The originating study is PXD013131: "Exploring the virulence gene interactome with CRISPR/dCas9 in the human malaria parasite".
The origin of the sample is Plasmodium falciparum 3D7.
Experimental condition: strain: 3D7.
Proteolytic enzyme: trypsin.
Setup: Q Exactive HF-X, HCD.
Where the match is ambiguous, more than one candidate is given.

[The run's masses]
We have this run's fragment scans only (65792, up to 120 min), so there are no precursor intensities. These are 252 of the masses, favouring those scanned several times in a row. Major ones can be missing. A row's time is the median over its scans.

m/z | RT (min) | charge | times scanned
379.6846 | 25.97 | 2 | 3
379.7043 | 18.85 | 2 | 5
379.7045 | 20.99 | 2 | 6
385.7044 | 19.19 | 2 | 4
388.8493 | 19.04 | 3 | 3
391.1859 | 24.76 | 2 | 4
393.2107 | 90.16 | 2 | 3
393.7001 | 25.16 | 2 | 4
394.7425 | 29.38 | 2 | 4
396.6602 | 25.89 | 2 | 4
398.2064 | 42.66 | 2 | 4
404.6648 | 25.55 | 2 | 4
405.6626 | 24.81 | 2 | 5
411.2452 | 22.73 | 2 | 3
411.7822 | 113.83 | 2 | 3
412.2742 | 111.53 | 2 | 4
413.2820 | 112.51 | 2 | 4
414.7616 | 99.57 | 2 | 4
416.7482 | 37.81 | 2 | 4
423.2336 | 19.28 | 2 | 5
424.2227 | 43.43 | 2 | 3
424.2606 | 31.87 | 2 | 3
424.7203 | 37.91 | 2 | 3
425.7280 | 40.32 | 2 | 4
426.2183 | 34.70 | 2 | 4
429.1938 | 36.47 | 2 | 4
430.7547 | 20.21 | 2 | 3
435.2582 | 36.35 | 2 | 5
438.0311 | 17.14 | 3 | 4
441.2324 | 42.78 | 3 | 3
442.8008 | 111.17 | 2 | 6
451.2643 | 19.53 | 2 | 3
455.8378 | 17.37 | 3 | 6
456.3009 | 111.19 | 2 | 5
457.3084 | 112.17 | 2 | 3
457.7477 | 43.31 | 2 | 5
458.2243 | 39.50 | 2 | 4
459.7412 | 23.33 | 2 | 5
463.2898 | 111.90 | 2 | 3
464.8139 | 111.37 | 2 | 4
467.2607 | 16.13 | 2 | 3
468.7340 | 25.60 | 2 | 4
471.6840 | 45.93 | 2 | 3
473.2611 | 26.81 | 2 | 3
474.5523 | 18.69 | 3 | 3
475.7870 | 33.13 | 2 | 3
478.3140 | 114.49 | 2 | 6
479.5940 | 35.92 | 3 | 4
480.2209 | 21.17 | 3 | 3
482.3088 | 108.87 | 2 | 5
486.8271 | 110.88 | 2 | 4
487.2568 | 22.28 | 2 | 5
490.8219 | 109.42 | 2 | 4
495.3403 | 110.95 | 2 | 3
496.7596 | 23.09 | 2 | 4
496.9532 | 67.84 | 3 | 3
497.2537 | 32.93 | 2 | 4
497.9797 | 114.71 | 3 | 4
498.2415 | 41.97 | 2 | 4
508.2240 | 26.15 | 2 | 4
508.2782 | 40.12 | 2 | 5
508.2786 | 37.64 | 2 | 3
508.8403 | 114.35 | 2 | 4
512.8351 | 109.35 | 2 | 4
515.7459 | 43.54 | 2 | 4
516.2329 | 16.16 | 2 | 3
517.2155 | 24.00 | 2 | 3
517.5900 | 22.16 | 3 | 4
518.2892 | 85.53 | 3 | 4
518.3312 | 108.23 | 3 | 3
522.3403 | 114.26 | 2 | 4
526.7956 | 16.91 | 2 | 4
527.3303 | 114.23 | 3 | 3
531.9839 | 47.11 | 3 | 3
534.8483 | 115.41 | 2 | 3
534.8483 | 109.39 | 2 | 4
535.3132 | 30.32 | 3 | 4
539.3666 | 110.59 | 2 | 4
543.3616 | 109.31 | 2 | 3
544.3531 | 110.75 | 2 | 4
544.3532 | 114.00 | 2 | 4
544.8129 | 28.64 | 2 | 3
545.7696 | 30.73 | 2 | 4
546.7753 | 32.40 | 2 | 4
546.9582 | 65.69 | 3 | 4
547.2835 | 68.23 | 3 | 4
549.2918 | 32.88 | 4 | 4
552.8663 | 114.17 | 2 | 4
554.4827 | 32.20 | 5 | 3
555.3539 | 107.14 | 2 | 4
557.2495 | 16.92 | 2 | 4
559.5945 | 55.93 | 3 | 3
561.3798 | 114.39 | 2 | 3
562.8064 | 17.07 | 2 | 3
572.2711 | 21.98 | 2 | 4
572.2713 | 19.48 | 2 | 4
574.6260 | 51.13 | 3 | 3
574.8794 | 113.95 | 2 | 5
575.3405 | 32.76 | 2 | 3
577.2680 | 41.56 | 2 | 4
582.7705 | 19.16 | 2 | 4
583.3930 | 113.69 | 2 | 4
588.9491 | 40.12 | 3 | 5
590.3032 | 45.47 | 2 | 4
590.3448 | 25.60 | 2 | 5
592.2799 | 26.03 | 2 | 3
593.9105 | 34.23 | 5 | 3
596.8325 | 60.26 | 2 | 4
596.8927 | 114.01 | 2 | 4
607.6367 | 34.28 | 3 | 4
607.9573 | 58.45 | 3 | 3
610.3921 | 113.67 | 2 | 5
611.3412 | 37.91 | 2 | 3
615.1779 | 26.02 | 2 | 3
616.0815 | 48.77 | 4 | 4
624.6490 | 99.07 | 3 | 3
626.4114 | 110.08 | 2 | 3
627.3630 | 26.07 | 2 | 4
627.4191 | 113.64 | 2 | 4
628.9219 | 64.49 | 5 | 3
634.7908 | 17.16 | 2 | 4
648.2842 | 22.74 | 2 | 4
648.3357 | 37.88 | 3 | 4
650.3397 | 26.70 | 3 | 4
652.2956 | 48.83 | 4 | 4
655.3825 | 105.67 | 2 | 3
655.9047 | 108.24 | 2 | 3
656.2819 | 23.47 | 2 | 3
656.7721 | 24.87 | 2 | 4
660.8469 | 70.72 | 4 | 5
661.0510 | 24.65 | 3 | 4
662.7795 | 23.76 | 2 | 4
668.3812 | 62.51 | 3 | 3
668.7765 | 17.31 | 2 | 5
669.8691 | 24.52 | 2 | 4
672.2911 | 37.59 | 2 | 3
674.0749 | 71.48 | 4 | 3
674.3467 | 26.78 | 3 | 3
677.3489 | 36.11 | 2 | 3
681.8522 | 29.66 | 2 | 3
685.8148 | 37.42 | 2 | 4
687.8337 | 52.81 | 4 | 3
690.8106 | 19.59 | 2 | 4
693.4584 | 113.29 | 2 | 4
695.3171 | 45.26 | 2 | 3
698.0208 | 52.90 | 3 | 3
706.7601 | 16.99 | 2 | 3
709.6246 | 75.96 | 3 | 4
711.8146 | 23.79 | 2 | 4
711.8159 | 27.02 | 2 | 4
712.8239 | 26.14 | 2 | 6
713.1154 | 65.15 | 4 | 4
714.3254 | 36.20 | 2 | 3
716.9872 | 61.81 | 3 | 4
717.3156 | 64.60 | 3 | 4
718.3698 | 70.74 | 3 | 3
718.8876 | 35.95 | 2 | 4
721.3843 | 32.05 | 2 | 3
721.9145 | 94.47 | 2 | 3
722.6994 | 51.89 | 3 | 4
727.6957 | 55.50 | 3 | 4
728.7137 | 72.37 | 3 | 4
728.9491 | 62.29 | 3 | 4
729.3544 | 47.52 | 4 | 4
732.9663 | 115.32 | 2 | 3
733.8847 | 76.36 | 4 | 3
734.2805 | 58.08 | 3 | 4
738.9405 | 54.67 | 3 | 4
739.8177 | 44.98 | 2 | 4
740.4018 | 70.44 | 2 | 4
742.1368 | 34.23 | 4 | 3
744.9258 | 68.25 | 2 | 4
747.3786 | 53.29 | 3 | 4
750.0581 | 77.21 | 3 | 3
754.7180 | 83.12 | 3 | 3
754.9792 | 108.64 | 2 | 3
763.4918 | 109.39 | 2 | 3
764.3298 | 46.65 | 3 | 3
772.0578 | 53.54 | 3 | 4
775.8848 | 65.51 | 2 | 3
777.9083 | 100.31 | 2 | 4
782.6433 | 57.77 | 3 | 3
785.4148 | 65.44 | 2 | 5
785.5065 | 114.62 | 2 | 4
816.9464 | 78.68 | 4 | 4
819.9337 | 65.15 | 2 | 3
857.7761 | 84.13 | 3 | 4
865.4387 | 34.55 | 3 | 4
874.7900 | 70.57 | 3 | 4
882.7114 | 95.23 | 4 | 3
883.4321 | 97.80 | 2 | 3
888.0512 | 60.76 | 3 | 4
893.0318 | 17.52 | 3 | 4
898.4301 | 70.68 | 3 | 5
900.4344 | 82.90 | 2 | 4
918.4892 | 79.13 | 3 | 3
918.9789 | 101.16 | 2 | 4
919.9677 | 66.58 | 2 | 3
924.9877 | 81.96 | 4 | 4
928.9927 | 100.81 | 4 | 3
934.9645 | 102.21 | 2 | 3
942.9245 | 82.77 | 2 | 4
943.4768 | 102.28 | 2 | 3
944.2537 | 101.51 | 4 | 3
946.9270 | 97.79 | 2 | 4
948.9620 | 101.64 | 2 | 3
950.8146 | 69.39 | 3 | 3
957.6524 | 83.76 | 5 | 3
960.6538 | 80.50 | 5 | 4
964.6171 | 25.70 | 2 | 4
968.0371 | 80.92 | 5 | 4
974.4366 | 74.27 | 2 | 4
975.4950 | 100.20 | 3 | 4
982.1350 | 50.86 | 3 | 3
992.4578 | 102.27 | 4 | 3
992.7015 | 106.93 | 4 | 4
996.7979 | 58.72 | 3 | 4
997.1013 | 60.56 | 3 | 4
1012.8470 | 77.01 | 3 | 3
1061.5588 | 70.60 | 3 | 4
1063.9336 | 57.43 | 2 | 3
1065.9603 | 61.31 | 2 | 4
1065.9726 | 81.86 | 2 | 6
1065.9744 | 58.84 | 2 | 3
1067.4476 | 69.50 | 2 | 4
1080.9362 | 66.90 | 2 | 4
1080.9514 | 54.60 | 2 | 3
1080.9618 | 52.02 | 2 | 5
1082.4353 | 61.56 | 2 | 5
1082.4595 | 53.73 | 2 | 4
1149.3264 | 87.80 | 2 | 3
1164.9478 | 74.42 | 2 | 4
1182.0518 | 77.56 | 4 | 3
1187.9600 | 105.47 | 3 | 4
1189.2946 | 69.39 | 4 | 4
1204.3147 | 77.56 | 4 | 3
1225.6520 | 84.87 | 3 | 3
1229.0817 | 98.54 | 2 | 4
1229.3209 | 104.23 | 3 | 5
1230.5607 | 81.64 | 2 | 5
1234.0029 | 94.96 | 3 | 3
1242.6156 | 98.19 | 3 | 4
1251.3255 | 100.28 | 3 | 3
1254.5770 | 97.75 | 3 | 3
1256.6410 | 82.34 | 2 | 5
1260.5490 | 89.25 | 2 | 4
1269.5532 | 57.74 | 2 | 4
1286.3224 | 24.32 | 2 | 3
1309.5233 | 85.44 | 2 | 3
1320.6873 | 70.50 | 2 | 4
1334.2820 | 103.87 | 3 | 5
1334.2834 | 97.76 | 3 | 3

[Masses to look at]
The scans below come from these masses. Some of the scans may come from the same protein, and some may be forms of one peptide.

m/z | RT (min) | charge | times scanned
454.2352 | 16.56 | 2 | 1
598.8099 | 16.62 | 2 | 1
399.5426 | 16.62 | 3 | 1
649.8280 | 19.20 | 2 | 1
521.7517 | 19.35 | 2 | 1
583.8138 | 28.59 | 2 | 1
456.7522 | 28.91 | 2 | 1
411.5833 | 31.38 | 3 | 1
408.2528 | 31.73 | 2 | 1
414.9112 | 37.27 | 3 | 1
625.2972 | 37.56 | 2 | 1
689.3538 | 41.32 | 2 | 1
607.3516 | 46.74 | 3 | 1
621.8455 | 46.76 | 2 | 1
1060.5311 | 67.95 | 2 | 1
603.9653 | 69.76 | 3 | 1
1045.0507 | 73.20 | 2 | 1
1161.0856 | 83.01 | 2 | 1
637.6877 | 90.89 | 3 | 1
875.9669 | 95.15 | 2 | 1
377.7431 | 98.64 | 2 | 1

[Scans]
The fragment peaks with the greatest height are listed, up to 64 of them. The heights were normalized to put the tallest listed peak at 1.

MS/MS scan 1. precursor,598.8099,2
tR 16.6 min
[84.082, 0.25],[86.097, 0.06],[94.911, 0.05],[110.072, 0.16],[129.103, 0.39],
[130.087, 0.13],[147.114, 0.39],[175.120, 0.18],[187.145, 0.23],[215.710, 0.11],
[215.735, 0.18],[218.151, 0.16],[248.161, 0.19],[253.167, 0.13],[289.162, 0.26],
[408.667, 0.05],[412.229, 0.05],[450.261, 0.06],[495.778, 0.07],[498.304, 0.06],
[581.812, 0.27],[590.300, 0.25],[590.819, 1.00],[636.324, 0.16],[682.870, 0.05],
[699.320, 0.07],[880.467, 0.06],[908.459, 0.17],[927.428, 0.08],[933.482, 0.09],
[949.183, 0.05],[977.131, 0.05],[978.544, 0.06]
Potential peptides:
#1 LRVEHSGENR, 0.90
Source protein: Serine/arginine-rich splicing factor 4 (PF3D7_1022400, Q8IJI0)
Fragment annotation: imm(L/I) (86.097) | imm(H) (110.072) | y1 (175.120) | b2-NH3 (253.167) | y2 (289.162) | b4 (498.304) | parent-NH3(2+) (590.300) | y6 (699.320) | a8 (880.467) | b8 (908.459) | y8 (927.428)

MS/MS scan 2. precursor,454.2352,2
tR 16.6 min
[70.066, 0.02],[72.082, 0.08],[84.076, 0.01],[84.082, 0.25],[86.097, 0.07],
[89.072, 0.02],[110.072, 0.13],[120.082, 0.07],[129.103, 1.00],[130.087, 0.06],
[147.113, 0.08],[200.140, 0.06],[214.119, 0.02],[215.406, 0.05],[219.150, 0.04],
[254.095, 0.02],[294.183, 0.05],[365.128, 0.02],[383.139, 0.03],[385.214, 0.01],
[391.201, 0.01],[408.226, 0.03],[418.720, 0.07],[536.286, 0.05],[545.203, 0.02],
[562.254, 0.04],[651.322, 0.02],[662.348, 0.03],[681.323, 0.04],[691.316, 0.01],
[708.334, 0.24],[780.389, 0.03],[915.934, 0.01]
Potential peptides:
#1 AKGDGANFK, 0.99
Source protein: Polyadenylate-binding protein 2, putative (PF3D7_0923900, Q8I2R8)
Fragment annotation: imm(K-NH3) (84.082) | imm(F) (120.082) | y1-H2O (129.103) | y1-NH3 (130.087) | y1 (147.113) | b2 (200.140) | y2 (294.183) | y3-NH3 (391.201) | y3 (408.226) | y8(2+) (418.720) | y5 (536.286) | y7 (708.334)

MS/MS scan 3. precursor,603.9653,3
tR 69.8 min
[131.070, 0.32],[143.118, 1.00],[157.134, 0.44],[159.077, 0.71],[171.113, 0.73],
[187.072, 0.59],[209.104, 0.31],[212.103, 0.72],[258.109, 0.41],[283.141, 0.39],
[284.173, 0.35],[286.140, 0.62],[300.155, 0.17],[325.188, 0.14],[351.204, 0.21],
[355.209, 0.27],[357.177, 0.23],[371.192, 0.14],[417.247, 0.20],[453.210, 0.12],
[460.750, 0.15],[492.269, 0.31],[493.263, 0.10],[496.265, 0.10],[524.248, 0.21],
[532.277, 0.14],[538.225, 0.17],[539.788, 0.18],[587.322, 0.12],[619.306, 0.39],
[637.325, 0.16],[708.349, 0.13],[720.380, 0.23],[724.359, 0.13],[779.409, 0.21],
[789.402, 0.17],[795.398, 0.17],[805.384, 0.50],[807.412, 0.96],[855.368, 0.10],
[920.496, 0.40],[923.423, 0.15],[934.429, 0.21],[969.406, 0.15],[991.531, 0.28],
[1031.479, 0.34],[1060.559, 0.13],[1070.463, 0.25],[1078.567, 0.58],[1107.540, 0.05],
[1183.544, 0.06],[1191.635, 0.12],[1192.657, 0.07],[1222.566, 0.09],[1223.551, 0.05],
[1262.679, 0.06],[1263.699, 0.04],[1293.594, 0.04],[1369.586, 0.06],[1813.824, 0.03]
Potential peptides:
#1 FEKFNIPEWSDIER, 0.90
Source protein: Glideosome-associated protein 40, putative (PF3D7_0515700, Q8I3V1)
Fragment annotation: y3 (417.247) | y4 (532.277) | y5 (619.306) | b6 (779.409) | y6 (805.384) | y7 (934.429) | y8 (1031.479)

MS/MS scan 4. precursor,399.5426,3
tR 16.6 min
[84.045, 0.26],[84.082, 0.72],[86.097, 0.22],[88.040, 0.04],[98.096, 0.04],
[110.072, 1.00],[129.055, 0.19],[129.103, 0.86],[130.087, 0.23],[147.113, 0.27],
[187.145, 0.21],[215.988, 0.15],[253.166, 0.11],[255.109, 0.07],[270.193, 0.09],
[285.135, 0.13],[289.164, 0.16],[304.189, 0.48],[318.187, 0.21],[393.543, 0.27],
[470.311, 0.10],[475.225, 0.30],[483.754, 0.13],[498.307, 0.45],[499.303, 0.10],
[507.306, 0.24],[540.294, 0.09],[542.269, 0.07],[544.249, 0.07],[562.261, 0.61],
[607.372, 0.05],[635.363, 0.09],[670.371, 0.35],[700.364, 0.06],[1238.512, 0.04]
Potential peptides:
#1 LRVEHSGENR, 0.99
Source protein: Serine/arginine-rich splicing factor 4 (PF3D7_1022400, Q8IJI0)
Fragment annotation: imm(E-H2O) (84.045) | imm(L/I) (86.097) | imm(H) (110.072) | b2-NH3 (253.166) | b2 (270.193) | y2 (289.164) | b5(2+) (318.187) | parent-H2O(3+) (393.543) | a4 (470.311) | y4 (475.225) | b4 (498.307) | y9(2+) (542.269) | y5-H2O (544.249) | y5 (562.261) | a5 (607.372) | b5 (635.363)

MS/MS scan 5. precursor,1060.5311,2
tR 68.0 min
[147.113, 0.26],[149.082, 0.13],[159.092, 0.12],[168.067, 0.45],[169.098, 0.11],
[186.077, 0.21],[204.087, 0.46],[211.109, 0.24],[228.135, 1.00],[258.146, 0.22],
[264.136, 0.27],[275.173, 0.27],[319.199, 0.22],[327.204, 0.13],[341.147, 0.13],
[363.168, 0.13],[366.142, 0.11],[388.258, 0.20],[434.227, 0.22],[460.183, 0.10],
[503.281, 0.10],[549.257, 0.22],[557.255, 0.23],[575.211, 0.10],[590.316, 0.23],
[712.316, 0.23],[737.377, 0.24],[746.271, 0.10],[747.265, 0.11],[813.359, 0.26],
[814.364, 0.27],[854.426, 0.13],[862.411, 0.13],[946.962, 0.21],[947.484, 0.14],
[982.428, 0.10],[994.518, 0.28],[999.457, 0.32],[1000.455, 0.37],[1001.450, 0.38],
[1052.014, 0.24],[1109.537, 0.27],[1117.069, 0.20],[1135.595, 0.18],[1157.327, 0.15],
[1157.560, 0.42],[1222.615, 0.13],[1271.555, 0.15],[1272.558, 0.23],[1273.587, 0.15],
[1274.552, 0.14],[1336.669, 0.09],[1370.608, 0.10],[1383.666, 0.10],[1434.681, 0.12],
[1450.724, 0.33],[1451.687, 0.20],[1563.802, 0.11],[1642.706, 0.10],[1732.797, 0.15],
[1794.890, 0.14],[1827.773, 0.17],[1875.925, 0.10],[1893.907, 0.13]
Potential peptides:
#1 VQVDDINNIDKEFSDLQK, 0.99
Source protein: Polyadenylate-binding protein 2, putative (PF3D7_0923900, Q8I2R8)
Fragment annotation: y1 (147.113) | b2-NH3 (211.109) | b2 (228.135) | y2-NH3 (258.146) | y2 (275.173) | b3 (327.204) | y3 (388.258) | y4 (503.281) | b5 (557.255) | y5 (590.316) | y6 (737.377) | y16(2+) (946.962) | y8 (994.518) | parent-NH3(2+) (1052.014) | y9 (1109.537) | y10 (1222.615) | y11 (1336.669) | b12 (1383.666) | y12 (1450.724) | y13 (1563.802) | b15 (1732.797) | y16-NH3 (1875.925)

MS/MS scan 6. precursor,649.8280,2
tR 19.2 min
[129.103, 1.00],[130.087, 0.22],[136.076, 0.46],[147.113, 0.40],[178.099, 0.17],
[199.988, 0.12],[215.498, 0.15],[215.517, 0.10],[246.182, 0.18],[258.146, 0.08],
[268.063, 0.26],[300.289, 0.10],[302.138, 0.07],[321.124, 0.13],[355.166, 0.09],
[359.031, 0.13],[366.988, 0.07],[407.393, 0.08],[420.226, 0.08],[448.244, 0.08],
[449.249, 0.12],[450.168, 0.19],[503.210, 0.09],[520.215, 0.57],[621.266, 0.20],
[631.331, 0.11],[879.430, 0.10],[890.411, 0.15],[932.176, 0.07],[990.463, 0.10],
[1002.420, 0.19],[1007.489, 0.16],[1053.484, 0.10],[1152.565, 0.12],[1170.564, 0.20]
Potential peptides:
#1 KYQNNQNYVK, 0.99
Source protein: RNA-binding protein musashi, putative (PF3D7_0916700, Q8I2Y5)
Fragment annotation: y1-H2O (129.103) | y1-NH3 (130.087) | imm(Y) (136.076) | y1 (147.113) | y2 (246.182) | b3 (420.226) | internal YQNN (520.215) | y7 (879.430) | b7 (890.411) | y8-NH3 (990.463) | y8 (1007.489) | b8 (1053.484) | b9 (1152.565) | y9 (1170.564)

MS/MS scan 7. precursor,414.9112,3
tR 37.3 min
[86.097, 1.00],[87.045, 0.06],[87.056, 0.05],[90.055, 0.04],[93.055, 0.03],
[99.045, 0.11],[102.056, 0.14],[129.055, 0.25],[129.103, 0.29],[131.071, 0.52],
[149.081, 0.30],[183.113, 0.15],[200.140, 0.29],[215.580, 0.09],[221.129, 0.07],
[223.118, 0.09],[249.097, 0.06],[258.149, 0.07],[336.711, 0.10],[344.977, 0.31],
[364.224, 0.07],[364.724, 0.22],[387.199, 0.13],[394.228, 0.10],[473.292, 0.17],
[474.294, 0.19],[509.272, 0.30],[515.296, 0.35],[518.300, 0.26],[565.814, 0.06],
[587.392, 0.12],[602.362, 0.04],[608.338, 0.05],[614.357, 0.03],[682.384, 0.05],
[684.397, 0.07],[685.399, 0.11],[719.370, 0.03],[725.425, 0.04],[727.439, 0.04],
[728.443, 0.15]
Potential peptides:
#1 KIEFPLPDRK, 0.60
Source protein: 26S protease regulatory subunit 6B, putative (PF3D7_0413600, Q8I1V1), if the peptide is right
Fragment annotation: imm(L/I) (86.097) | imm(E) (102.056) | y1-H2O (129.103) | y4(2+) (258.149) | b6(2+) (364.724) | y4 (515.296) | b4 (518.300) | y6 (725.425) | b6 (728.443)

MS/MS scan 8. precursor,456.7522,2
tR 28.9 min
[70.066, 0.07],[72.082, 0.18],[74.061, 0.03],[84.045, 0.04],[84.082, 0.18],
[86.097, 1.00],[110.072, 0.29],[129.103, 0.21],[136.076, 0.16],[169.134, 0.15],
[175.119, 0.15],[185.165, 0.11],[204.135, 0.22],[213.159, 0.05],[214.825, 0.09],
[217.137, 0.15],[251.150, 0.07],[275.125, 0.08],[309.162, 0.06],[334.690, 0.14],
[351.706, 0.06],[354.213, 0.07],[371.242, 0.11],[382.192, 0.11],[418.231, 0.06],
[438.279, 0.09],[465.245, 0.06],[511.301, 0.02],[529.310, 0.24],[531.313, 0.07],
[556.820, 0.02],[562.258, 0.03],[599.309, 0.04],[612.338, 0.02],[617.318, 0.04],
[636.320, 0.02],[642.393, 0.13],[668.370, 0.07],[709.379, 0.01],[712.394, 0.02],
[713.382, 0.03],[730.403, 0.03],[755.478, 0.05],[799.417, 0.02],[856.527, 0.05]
Potential peptides:
#1 IMHLVDGK, 0.99
Source protein: Glideosome-associated protein 40, putative (PF3D7_0515700, Q8I3V1)
Fragment annotation: imm(V) (72.082) | imm(K-NH3) (84.082) | imm(L/I) (86.097) | imm(H) (110.072) | y1-H2O (129.103) | internal LV-CO (185.165) | y2 (204.135) | internal LV (213.159) | a2 (217.137) | internal HL (251.150) | y6(2+) (334.690) | b3 (382.192) | y4 (418.231) | internal HLVD (465.245) | y5 (531.313) | y6 (668.370) | b6 (709.379) | y7 (799.417)

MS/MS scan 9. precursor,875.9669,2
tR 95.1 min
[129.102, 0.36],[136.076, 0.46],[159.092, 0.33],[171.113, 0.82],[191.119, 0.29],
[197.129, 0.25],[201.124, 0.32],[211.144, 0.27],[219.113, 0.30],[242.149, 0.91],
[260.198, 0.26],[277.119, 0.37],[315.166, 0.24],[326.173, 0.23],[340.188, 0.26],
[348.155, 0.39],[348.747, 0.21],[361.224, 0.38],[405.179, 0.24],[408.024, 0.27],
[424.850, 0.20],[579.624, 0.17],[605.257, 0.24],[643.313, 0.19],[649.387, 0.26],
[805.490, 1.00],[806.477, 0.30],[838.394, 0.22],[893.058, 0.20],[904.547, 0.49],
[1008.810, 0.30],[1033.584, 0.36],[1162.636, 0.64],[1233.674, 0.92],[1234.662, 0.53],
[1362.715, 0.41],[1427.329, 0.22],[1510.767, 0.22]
Potential peptides:
#1 IGAFEAEEVGVEFLLK, 0.99
Source protein: 26S proteasome regulatory subunit RPN8, putative (PF3D7_0912900, Q8I323)
Fragment annotation: y1-H2O (129.102) | b2 (171.113) | internal AF-CO (191.119) | internal AF (219.113) | b3 (242.149) | y2 (260.198) | internal FE (277.119) | internal AFE (348.155) | internal GAFE (405.179) | y5 (649.387) | y7 (805.490) | y8 (904.547) | y9 (1033.584) | y10 (1162.636) | y11 (1233.674) | y12 (1362.715)

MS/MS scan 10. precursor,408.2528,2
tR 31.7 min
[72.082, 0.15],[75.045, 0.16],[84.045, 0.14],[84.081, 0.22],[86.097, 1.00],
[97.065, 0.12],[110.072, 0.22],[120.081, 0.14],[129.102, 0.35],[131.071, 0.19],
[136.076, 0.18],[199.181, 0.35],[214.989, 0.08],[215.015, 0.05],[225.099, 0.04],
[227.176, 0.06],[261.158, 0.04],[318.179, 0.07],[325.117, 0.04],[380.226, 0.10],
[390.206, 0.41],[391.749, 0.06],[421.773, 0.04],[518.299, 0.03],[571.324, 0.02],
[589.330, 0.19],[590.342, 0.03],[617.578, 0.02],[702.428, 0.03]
Potential peptides:
#1 LIASIGNK, 0.98
Source protein: Splicing factor 3B subunit 3, putative (PF3D7_1234800, Q8I574)
Fragment annotation: imm(K-NH3) (84.081) | imm(L/I) (86.097) | y1-H2O (129.102) | a2 (199.181) | b2 (227.176) | y2 (261.158) | y3 (318.179) | y5 (518.299) | y6-H2O (571.324) | y6 (589.330) | y7 (702.428)

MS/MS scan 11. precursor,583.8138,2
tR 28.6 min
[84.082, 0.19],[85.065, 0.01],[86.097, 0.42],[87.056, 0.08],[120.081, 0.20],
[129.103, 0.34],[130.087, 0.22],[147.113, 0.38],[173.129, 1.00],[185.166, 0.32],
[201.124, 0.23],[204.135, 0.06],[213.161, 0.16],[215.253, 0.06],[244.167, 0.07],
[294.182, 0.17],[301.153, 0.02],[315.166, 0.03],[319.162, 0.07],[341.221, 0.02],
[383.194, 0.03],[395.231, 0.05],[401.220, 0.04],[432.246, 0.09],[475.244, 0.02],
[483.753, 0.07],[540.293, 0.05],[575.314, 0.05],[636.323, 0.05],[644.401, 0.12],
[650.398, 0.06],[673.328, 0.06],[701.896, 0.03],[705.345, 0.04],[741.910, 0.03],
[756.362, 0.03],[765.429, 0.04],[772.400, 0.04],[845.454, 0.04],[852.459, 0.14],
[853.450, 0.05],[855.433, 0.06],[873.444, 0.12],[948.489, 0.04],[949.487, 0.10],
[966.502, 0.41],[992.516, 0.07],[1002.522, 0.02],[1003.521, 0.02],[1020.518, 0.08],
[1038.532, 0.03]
Potential peptides:
#1 SLNSDRVTFK, 0.99
Source protein: Antithrombin-III (SERPINC1, P41361, Bos taurus), a common contaminant
Fragment annotation: imm(K-NH3) (84.082) | imm(L/I) (86.097) | imm(N) (87.056) | imm(F) (120.081) | y1-H2O (129.103) | y1-NH3 (130.087) | y1 (147.113) | a2 (173.129) | b2 (201.124) | y2 (294.182) | b3 (315.166) | y3 (395.231) | y8-NH3(2+) (475.244) | y8(2+) (483.753) | y9(2+) (540.293) | y5 (650.398) | b6 (673.328) | y6 (765.429) | b7 (772.400) | a8 (845.454) | y7 (852.459) | b8-H2O (855.433) | b8 (873.444) | y8-H2O (948.489) | y8-NH3 (949.487) | y8 (966.502) | a9 (992.516) | b9 (1020.518)

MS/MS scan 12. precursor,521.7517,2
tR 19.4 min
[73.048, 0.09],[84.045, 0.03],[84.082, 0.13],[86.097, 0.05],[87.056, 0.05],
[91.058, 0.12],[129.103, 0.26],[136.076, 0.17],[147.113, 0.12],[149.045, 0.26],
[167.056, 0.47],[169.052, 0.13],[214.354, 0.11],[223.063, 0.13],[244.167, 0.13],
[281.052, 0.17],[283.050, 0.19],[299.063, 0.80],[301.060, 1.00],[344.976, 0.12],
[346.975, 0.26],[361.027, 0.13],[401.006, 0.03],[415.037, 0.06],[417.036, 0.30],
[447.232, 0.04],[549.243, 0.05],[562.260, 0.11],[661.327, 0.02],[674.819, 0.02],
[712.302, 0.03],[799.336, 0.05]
Potential peptides:
#1 YRNDYSPK, 0.80
Source protein: Serine/arginine-rich splicing factor 4 (PF3D7_1022400, Q8IJI0), if the peptide is right
Fragment annotation: imm(K-NH3) (84.082) | imm(N) (87.056) | y1-H2O (129.103) | imm(Y) (136.076) | y1 (147.113) | y2 (244.167) | b4 (549.243) | b5 (712.302) | b6 (799.336)

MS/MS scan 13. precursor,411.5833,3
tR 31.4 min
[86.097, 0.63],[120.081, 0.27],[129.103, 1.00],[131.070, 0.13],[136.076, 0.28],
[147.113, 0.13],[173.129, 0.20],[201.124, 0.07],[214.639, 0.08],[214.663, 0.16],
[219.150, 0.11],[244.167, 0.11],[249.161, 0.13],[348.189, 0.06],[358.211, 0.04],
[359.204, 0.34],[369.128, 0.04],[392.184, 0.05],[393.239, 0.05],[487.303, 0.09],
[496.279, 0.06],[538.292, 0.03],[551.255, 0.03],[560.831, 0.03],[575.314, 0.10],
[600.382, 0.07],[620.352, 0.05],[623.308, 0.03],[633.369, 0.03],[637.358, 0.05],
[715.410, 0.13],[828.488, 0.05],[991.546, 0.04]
Potential peptides:
#1 IKYIDIKPSR, 0.99
Source protein: Serine/arginine-rich splicing factor 4 (PF3D7_1022400, Q8IJI0)
Fragment annotation: imm(L/I) (86.097) | imm(Y) (136.076) | y6(2+) (358.211) | y3 (359.204) | internal YID (392.184) | y4 (487.303) | y8(2+) (496.279) | y5 (600.382) | b5 (633.369) | y6 (715.410) | y7 (828.488) | y8 (991.546)

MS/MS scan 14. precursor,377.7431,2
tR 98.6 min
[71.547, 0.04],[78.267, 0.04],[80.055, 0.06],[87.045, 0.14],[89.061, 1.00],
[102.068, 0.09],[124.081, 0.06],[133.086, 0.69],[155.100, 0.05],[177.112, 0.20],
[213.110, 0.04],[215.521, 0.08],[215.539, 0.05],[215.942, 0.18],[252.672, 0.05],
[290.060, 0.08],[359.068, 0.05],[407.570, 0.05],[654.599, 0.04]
Potential peptides: none found

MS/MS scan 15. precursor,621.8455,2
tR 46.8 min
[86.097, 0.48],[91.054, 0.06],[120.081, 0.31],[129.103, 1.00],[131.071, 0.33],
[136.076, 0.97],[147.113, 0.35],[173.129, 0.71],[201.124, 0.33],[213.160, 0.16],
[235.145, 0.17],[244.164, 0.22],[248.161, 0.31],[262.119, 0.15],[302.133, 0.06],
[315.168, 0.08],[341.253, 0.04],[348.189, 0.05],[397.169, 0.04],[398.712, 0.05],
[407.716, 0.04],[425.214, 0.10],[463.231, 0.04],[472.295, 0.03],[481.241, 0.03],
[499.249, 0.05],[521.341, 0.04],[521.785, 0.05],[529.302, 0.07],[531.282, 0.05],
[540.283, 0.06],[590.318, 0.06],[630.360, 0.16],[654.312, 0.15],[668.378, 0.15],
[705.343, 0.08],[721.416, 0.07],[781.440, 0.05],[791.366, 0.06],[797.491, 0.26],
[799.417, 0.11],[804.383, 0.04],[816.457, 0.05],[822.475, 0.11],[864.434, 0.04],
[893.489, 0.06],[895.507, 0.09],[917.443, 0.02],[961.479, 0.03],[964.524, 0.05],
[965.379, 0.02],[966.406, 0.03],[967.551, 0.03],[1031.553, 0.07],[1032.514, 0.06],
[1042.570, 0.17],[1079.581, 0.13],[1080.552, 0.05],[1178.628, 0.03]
Potential peptides:
#1 TVFNISSHLPK, 0.95
Source protein: Lysine decarboxylase-like protein, putative (PF3D7_0413700, Q8I1V0)
Fragment annotation: imm(L/I) (86.097) | imm(F) (120.081) | y1-H2O (129.103) | y1 (147.113) | a2 (173.129) | b2 (201.124) | y2 (244.164) | internal NIS (315.168) | b3 (348.189) | internal ISSH (425.214) | y9(2+) (521.785) | b10-NH3(2+) (540.283) | y6 (668.378) | y8 (895.507) | y9 (1042.570)
Another precursor seems to contribute: KVIMSAPPKDDTPIYVMGINHHQYDTK [z=5] - y2 (248.161) | b3 (341.253) | b4 (472.295) | y5 (654.312) | y6 (791.366)

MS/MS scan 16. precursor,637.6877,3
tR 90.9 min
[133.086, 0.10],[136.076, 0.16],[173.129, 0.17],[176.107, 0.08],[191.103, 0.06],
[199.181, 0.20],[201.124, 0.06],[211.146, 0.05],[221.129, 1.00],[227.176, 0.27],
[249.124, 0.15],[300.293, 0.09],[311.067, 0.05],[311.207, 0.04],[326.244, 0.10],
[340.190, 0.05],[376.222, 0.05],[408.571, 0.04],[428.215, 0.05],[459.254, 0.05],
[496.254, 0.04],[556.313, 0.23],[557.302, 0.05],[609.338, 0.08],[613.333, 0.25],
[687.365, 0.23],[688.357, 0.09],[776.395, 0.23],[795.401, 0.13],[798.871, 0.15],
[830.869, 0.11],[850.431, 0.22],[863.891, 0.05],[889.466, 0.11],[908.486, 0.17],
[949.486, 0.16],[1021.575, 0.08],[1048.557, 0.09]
Potential peptides:
#1 IGIEPPMGILIYGPPGTGK at M+1, 0.90
Source protein: 26S protease regulatory subunit 6B, putative (PF3D7_0413600, Q8I1V1)
Fragment annotation: imm(Y) (136.076) | internal IL-CO (199.181) | y5-H2O(2+) (221.129) | internal IL (227.176) | y5 (459.254) | internal PPMGI (496.254) | y6 (556.313) | internal PPMGIL (609.338) | y7 (613.333) | y8 (776.395) | b8 (795.401) | y9 (889.466) | b9 (908.486) | b10 (1021.575)

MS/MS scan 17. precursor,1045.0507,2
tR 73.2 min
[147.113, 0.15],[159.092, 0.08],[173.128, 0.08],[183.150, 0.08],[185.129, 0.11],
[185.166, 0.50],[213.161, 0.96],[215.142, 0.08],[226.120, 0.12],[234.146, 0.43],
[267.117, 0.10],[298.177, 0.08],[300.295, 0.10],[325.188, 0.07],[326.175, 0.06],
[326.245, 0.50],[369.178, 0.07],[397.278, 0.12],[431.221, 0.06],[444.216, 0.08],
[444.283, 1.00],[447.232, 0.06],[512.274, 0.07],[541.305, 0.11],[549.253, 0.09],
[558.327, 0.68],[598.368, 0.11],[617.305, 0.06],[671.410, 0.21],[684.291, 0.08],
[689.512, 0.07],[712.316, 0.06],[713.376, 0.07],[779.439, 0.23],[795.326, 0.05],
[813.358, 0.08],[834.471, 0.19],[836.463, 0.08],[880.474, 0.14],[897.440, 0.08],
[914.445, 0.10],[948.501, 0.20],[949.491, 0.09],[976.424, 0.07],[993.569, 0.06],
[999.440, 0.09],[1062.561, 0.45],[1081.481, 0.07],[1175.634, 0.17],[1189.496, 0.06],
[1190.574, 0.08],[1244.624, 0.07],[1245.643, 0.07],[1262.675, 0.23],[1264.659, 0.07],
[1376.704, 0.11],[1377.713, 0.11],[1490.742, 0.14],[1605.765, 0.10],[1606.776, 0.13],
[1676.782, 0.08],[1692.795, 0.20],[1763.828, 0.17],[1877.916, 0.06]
Potential peptides:
#1 VILASDNNSINNYINPLSK, 0.99
Source protein: Uncharacterized protein (PF3D7_1122300, Q8IIE3)
Fragment annotation: y1 (147.113) | internal LA (185.129) | a2 (185.166) | b2 (213.161) | y2 (234.146) | internal PLS (298.177) | internal INP (325.188) | b3 (326.245) | b4 (397.278) | y4 (444.283) | y5-NH3 (541.305) | y5 (558.327) | y6 (671.410) | b7 (713.376) | y7 (834.471) | b9-NH3 (897.440) | b9 (914.445) | y8 (948.501) | y9 (1062.561) | y10 (1175.634) | y11-NH3 (1245.643) | y11 (1262.675) | y12 (1376.704) | y12+i (1377.713) | y13 (1490.742) | y14 (1605.765) | y14+i (1606.776) | y15 (1692.795) | y16 (1763.828)

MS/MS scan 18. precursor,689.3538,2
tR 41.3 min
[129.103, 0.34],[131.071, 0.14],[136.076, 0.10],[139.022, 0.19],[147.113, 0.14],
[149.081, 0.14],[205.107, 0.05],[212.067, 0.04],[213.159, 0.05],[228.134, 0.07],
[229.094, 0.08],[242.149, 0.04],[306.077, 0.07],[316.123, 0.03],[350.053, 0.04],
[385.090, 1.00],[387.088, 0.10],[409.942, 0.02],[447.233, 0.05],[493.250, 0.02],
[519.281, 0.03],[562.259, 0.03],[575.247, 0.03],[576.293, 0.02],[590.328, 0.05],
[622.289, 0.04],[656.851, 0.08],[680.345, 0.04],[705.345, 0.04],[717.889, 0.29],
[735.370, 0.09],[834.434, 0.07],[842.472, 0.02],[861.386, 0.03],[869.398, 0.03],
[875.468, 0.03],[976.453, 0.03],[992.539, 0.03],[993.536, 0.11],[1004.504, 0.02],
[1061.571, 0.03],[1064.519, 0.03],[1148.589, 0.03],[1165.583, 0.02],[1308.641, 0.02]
Potential peptides:
#1 NNSNIVIENTMK at M+1, 0.90
Source protein: Asparagine-rich protein (PF3D7_0410800, Q9U0I0)
Fragment annotation: y1-H2O (129.103) | y1 (147.113) | b2-NH3 (212.067) | b2 (229.094) | b3 (316.123) | y4 (493.250) | y5 (622.289) | y6 (735.370) | y7 (834.434) | y9 (1061.571) | y10 (1148.589)

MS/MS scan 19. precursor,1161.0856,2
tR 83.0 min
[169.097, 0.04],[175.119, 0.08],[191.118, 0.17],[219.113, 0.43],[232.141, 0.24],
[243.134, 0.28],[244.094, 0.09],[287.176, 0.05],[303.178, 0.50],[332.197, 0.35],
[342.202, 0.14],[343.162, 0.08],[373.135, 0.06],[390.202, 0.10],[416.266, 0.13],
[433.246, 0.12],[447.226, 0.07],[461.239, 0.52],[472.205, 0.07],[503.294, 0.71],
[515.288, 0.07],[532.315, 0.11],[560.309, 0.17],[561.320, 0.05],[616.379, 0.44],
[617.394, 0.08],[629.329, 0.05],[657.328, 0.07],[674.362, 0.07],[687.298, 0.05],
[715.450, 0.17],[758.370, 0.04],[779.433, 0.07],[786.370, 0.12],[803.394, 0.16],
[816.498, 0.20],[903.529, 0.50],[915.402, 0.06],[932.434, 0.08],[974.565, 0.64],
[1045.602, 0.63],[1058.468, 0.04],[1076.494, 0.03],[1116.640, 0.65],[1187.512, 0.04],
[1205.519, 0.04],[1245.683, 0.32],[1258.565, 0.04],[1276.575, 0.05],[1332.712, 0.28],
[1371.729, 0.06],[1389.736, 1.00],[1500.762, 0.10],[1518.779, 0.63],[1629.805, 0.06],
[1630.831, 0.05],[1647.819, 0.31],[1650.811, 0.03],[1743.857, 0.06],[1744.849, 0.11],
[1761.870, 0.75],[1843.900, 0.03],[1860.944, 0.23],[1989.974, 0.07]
Potential peptides:
#1 AFLEVNEEGSEAAASTVISIAGR, 0.99
Source protein: Antithrombin-III (SERPINC1, P41361, Bos taurus), a common contaminant
Fragment annotation: y1 (175.119) | a2 (191.118) | b2 (219.113) | y2 (232.141) | internal LE (243.134) | internal NE (244.094) | y3 (303.178) | b3 (332.197) | internal LEV (342.202) | internal EVN (343.162) | internal NEE (373.135) | internal FLE (390.202) | y4 (416.266) | a4 (433.246) | b4 (461.239) | internal EVNE (472.205) | y5 (503.294) | a5 (532.315) | b5 (560.309) | y6 (616.379) | b6-NH3 (657.328) | y7 (715.450) | b7-NH3 (786.370) | b7 (803.394) | y8 (816.498) | y9 (903.529) | b8-NH3 (915.402) | b8 (932.434) | y10 (974.565) | y11 (1045.602) | b10 (1076.494) | y12 (1116.640) | y13 (1245.683) | b12-H2O (1258.565) | b12 (1276.575) | y14 (1332.712) | y15-H2O (1371.729) | y15 (1389.736) | y16-H2O (1500.762) | y16 (1518.779) | y17-H2O (1629.805) | y17 (1647.819) | y18-H2O (1743.857) | y18-NH3 (1744.849) | y18 (1761.870) | y19-NH3 (1843.900) | y19 (1860.944) | y20 (1989.974)

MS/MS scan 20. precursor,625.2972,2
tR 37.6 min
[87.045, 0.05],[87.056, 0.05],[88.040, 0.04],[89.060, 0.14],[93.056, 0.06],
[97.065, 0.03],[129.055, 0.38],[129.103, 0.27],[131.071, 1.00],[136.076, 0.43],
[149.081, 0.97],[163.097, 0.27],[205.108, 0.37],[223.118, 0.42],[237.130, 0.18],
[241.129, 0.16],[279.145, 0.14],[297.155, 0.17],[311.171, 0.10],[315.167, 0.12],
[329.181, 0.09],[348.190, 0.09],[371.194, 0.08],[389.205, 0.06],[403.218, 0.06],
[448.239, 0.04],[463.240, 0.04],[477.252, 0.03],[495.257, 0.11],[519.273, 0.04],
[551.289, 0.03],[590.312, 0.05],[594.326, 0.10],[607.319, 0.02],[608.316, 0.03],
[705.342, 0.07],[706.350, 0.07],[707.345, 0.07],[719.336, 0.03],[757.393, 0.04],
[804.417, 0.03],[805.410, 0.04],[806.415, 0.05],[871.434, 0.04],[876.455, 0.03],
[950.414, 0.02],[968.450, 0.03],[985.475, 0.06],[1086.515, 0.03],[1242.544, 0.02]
Potential peptides:
#1 YTNNYVFNSK, 0.90
Source protein: Sec1 family protein, putative (PF3D7_1034000, Q8IJ69)
Fragment annotation: imm(N) (87.056) | y1-H2O (129.103) | imm(Y) (136.076) | y3 (348.190) | y4-H2O (477.252) | y4 (495.257) | y5 (594.326) | y6 (757.393) | y7 (871.434) | y8-NH3 (968.450) | y8 (985.475) | y9 (1086.515)

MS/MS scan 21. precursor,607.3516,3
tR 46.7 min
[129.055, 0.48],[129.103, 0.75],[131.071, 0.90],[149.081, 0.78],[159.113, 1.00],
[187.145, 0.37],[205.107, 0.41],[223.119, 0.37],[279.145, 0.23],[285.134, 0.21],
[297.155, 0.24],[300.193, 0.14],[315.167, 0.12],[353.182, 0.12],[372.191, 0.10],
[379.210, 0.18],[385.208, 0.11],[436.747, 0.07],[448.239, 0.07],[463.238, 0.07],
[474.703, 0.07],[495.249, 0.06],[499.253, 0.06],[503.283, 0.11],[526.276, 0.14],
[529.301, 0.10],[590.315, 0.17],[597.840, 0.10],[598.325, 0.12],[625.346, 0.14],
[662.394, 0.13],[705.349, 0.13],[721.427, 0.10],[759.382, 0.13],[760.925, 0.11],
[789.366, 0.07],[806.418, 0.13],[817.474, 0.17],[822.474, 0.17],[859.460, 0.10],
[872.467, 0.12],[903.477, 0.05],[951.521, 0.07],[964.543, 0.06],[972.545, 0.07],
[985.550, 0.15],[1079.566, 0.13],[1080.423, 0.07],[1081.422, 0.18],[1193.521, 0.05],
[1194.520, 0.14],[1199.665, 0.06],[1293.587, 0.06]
Potential peptides:
#1 SVIALHNLINNKIENK, 0.90
Source protein: 26S proteasome regulatory subunit RPN8, putative (PF3D7_0912900, Q8I323)
Fragment annotation: y1-H2O (129.103) | a2 (159.113) | b3 (300.193) | y3-H2O (372.191) | y4 (503.283) | y13(2+) (760.925) | y14(2+) (817.474) | y7 (859.460) | y8 (972.545) | y10 (1199.665)

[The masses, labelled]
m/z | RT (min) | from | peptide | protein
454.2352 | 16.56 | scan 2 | AKGDGANFK | Polyadenylate-binding protein 2, putative (Q8I2R8)
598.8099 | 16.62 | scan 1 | LRVEHSGENR | Serine/arginine-rich splicing factor 4 (Q8IJI0)
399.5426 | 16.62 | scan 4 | LRVEHSGENR | Serine/arginine-rich splicing factor 4 (Q8IJI0)
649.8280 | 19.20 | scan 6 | KYQNNQNYVK | RNA-binding protein musashi, putative (Q8I2Y5)
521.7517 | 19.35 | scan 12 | YRNDYSPK (uncertain) | Serine/arginine-rich splicing factor 4 (Q8IJI0), if the peptide is right
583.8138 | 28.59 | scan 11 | SLNSDRVTFK | SERPINC1 of Bos taurus, a contaminant
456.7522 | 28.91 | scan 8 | IMHLVDGK | Glideosome-associated protein 40, putative (Q8I3V1)
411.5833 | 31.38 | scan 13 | IKYIDIKPSR | Serine/arginine-rich splicing factor 4 (Q8IJI0)
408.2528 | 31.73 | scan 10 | LIASIGNK | Splicing factor 3B subunit 3, putative (Q8I574)
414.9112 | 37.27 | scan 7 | KIEFPLPDRK (uncertain) | 26S protease regulatory subunit 6B, putative (Q8I1V1), if the peptide is right
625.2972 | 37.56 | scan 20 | YTNNYVFNSK | Sec1 family protein, putative (Q8IJ69)
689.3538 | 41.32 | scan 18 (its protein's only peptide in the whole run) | NNSNIVIENTMK at M+1 | Asparagine-rich protein (Q9U0I0) (rests on one peptide)
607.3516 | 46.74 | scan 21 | SVIALHNLINNKIENK | 26S proteasome regulatory subunit RPN8, putative (Q8I323)
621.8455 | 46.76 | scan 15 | TVFNISSHLPK | Lysine decarboxylase-like protein, putative (Q8I1V0)
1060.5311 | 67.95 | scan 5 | VQVDDINNIDKEFSDLQK | Polyadenylate-binding protein 2, putative (Q8I2R8)
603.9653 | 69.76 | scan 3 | FEKFNIPEWSDIER | Glideosome-associated protein 40, putative (Q8I3V1)
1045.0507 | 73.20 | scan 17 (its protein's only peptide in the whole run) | VILASDNNSINNYINPLSK | Uncharacterized protein (Q8IIE3) (rests on one peptide)
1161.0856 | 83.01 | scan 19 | AFLEVNEEGSEAAASTVISIAGR | SERPINC1 of Bos taurus, a contaminant
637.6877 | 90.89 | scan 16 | IGIEPPMGILIYGPPGTGK at M+1 | 26S protease regulatory subunit 6B, putative (Q8I1V1)
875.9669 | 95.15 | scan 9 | IGAFEAEEVGVEFLLK | 26S proteasome regulatory subunit RPN8, putative (Q8I323)
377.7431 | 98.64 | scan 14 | no label | -

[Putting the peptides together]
- Scans 1, 4 and 13: 2 peptides of Serine/arginine-rich splicing factor 4 (PF3D7_1022400, Q8IJI0). These scans cover residues 38-47 and 81-90 of its 538 residues. Scan 12 may belong here too.
- Scans 2 and 5: 2 peptides of Polyadenylate-binding protein 2, putative (PF3D7_0923900, Q8I2R8). These scans cover residues 14-40 of its 202 residues.
- Scans 3 and 8: 2 peptides of Glideosome-associated protein 40, putative (PF3D7_0515700, Q8I3V1). These scans cover residues 3-16 and 197-204 of its 456 residues.
- Scans 9 and 21: 2 peptides of 26S proteasome regulatory subunit RPN8, putative (PF3D7_0912900, Q8I323). These scans cover residues 173-188 and 279-294 of its 338 residues.
- Scans 11 and 19: 2 peptides of Antithrombin-III (SERPINC1, P41361, Bos taurus), a common contaminant. These scans cover residues 404-436 of its 465 residues.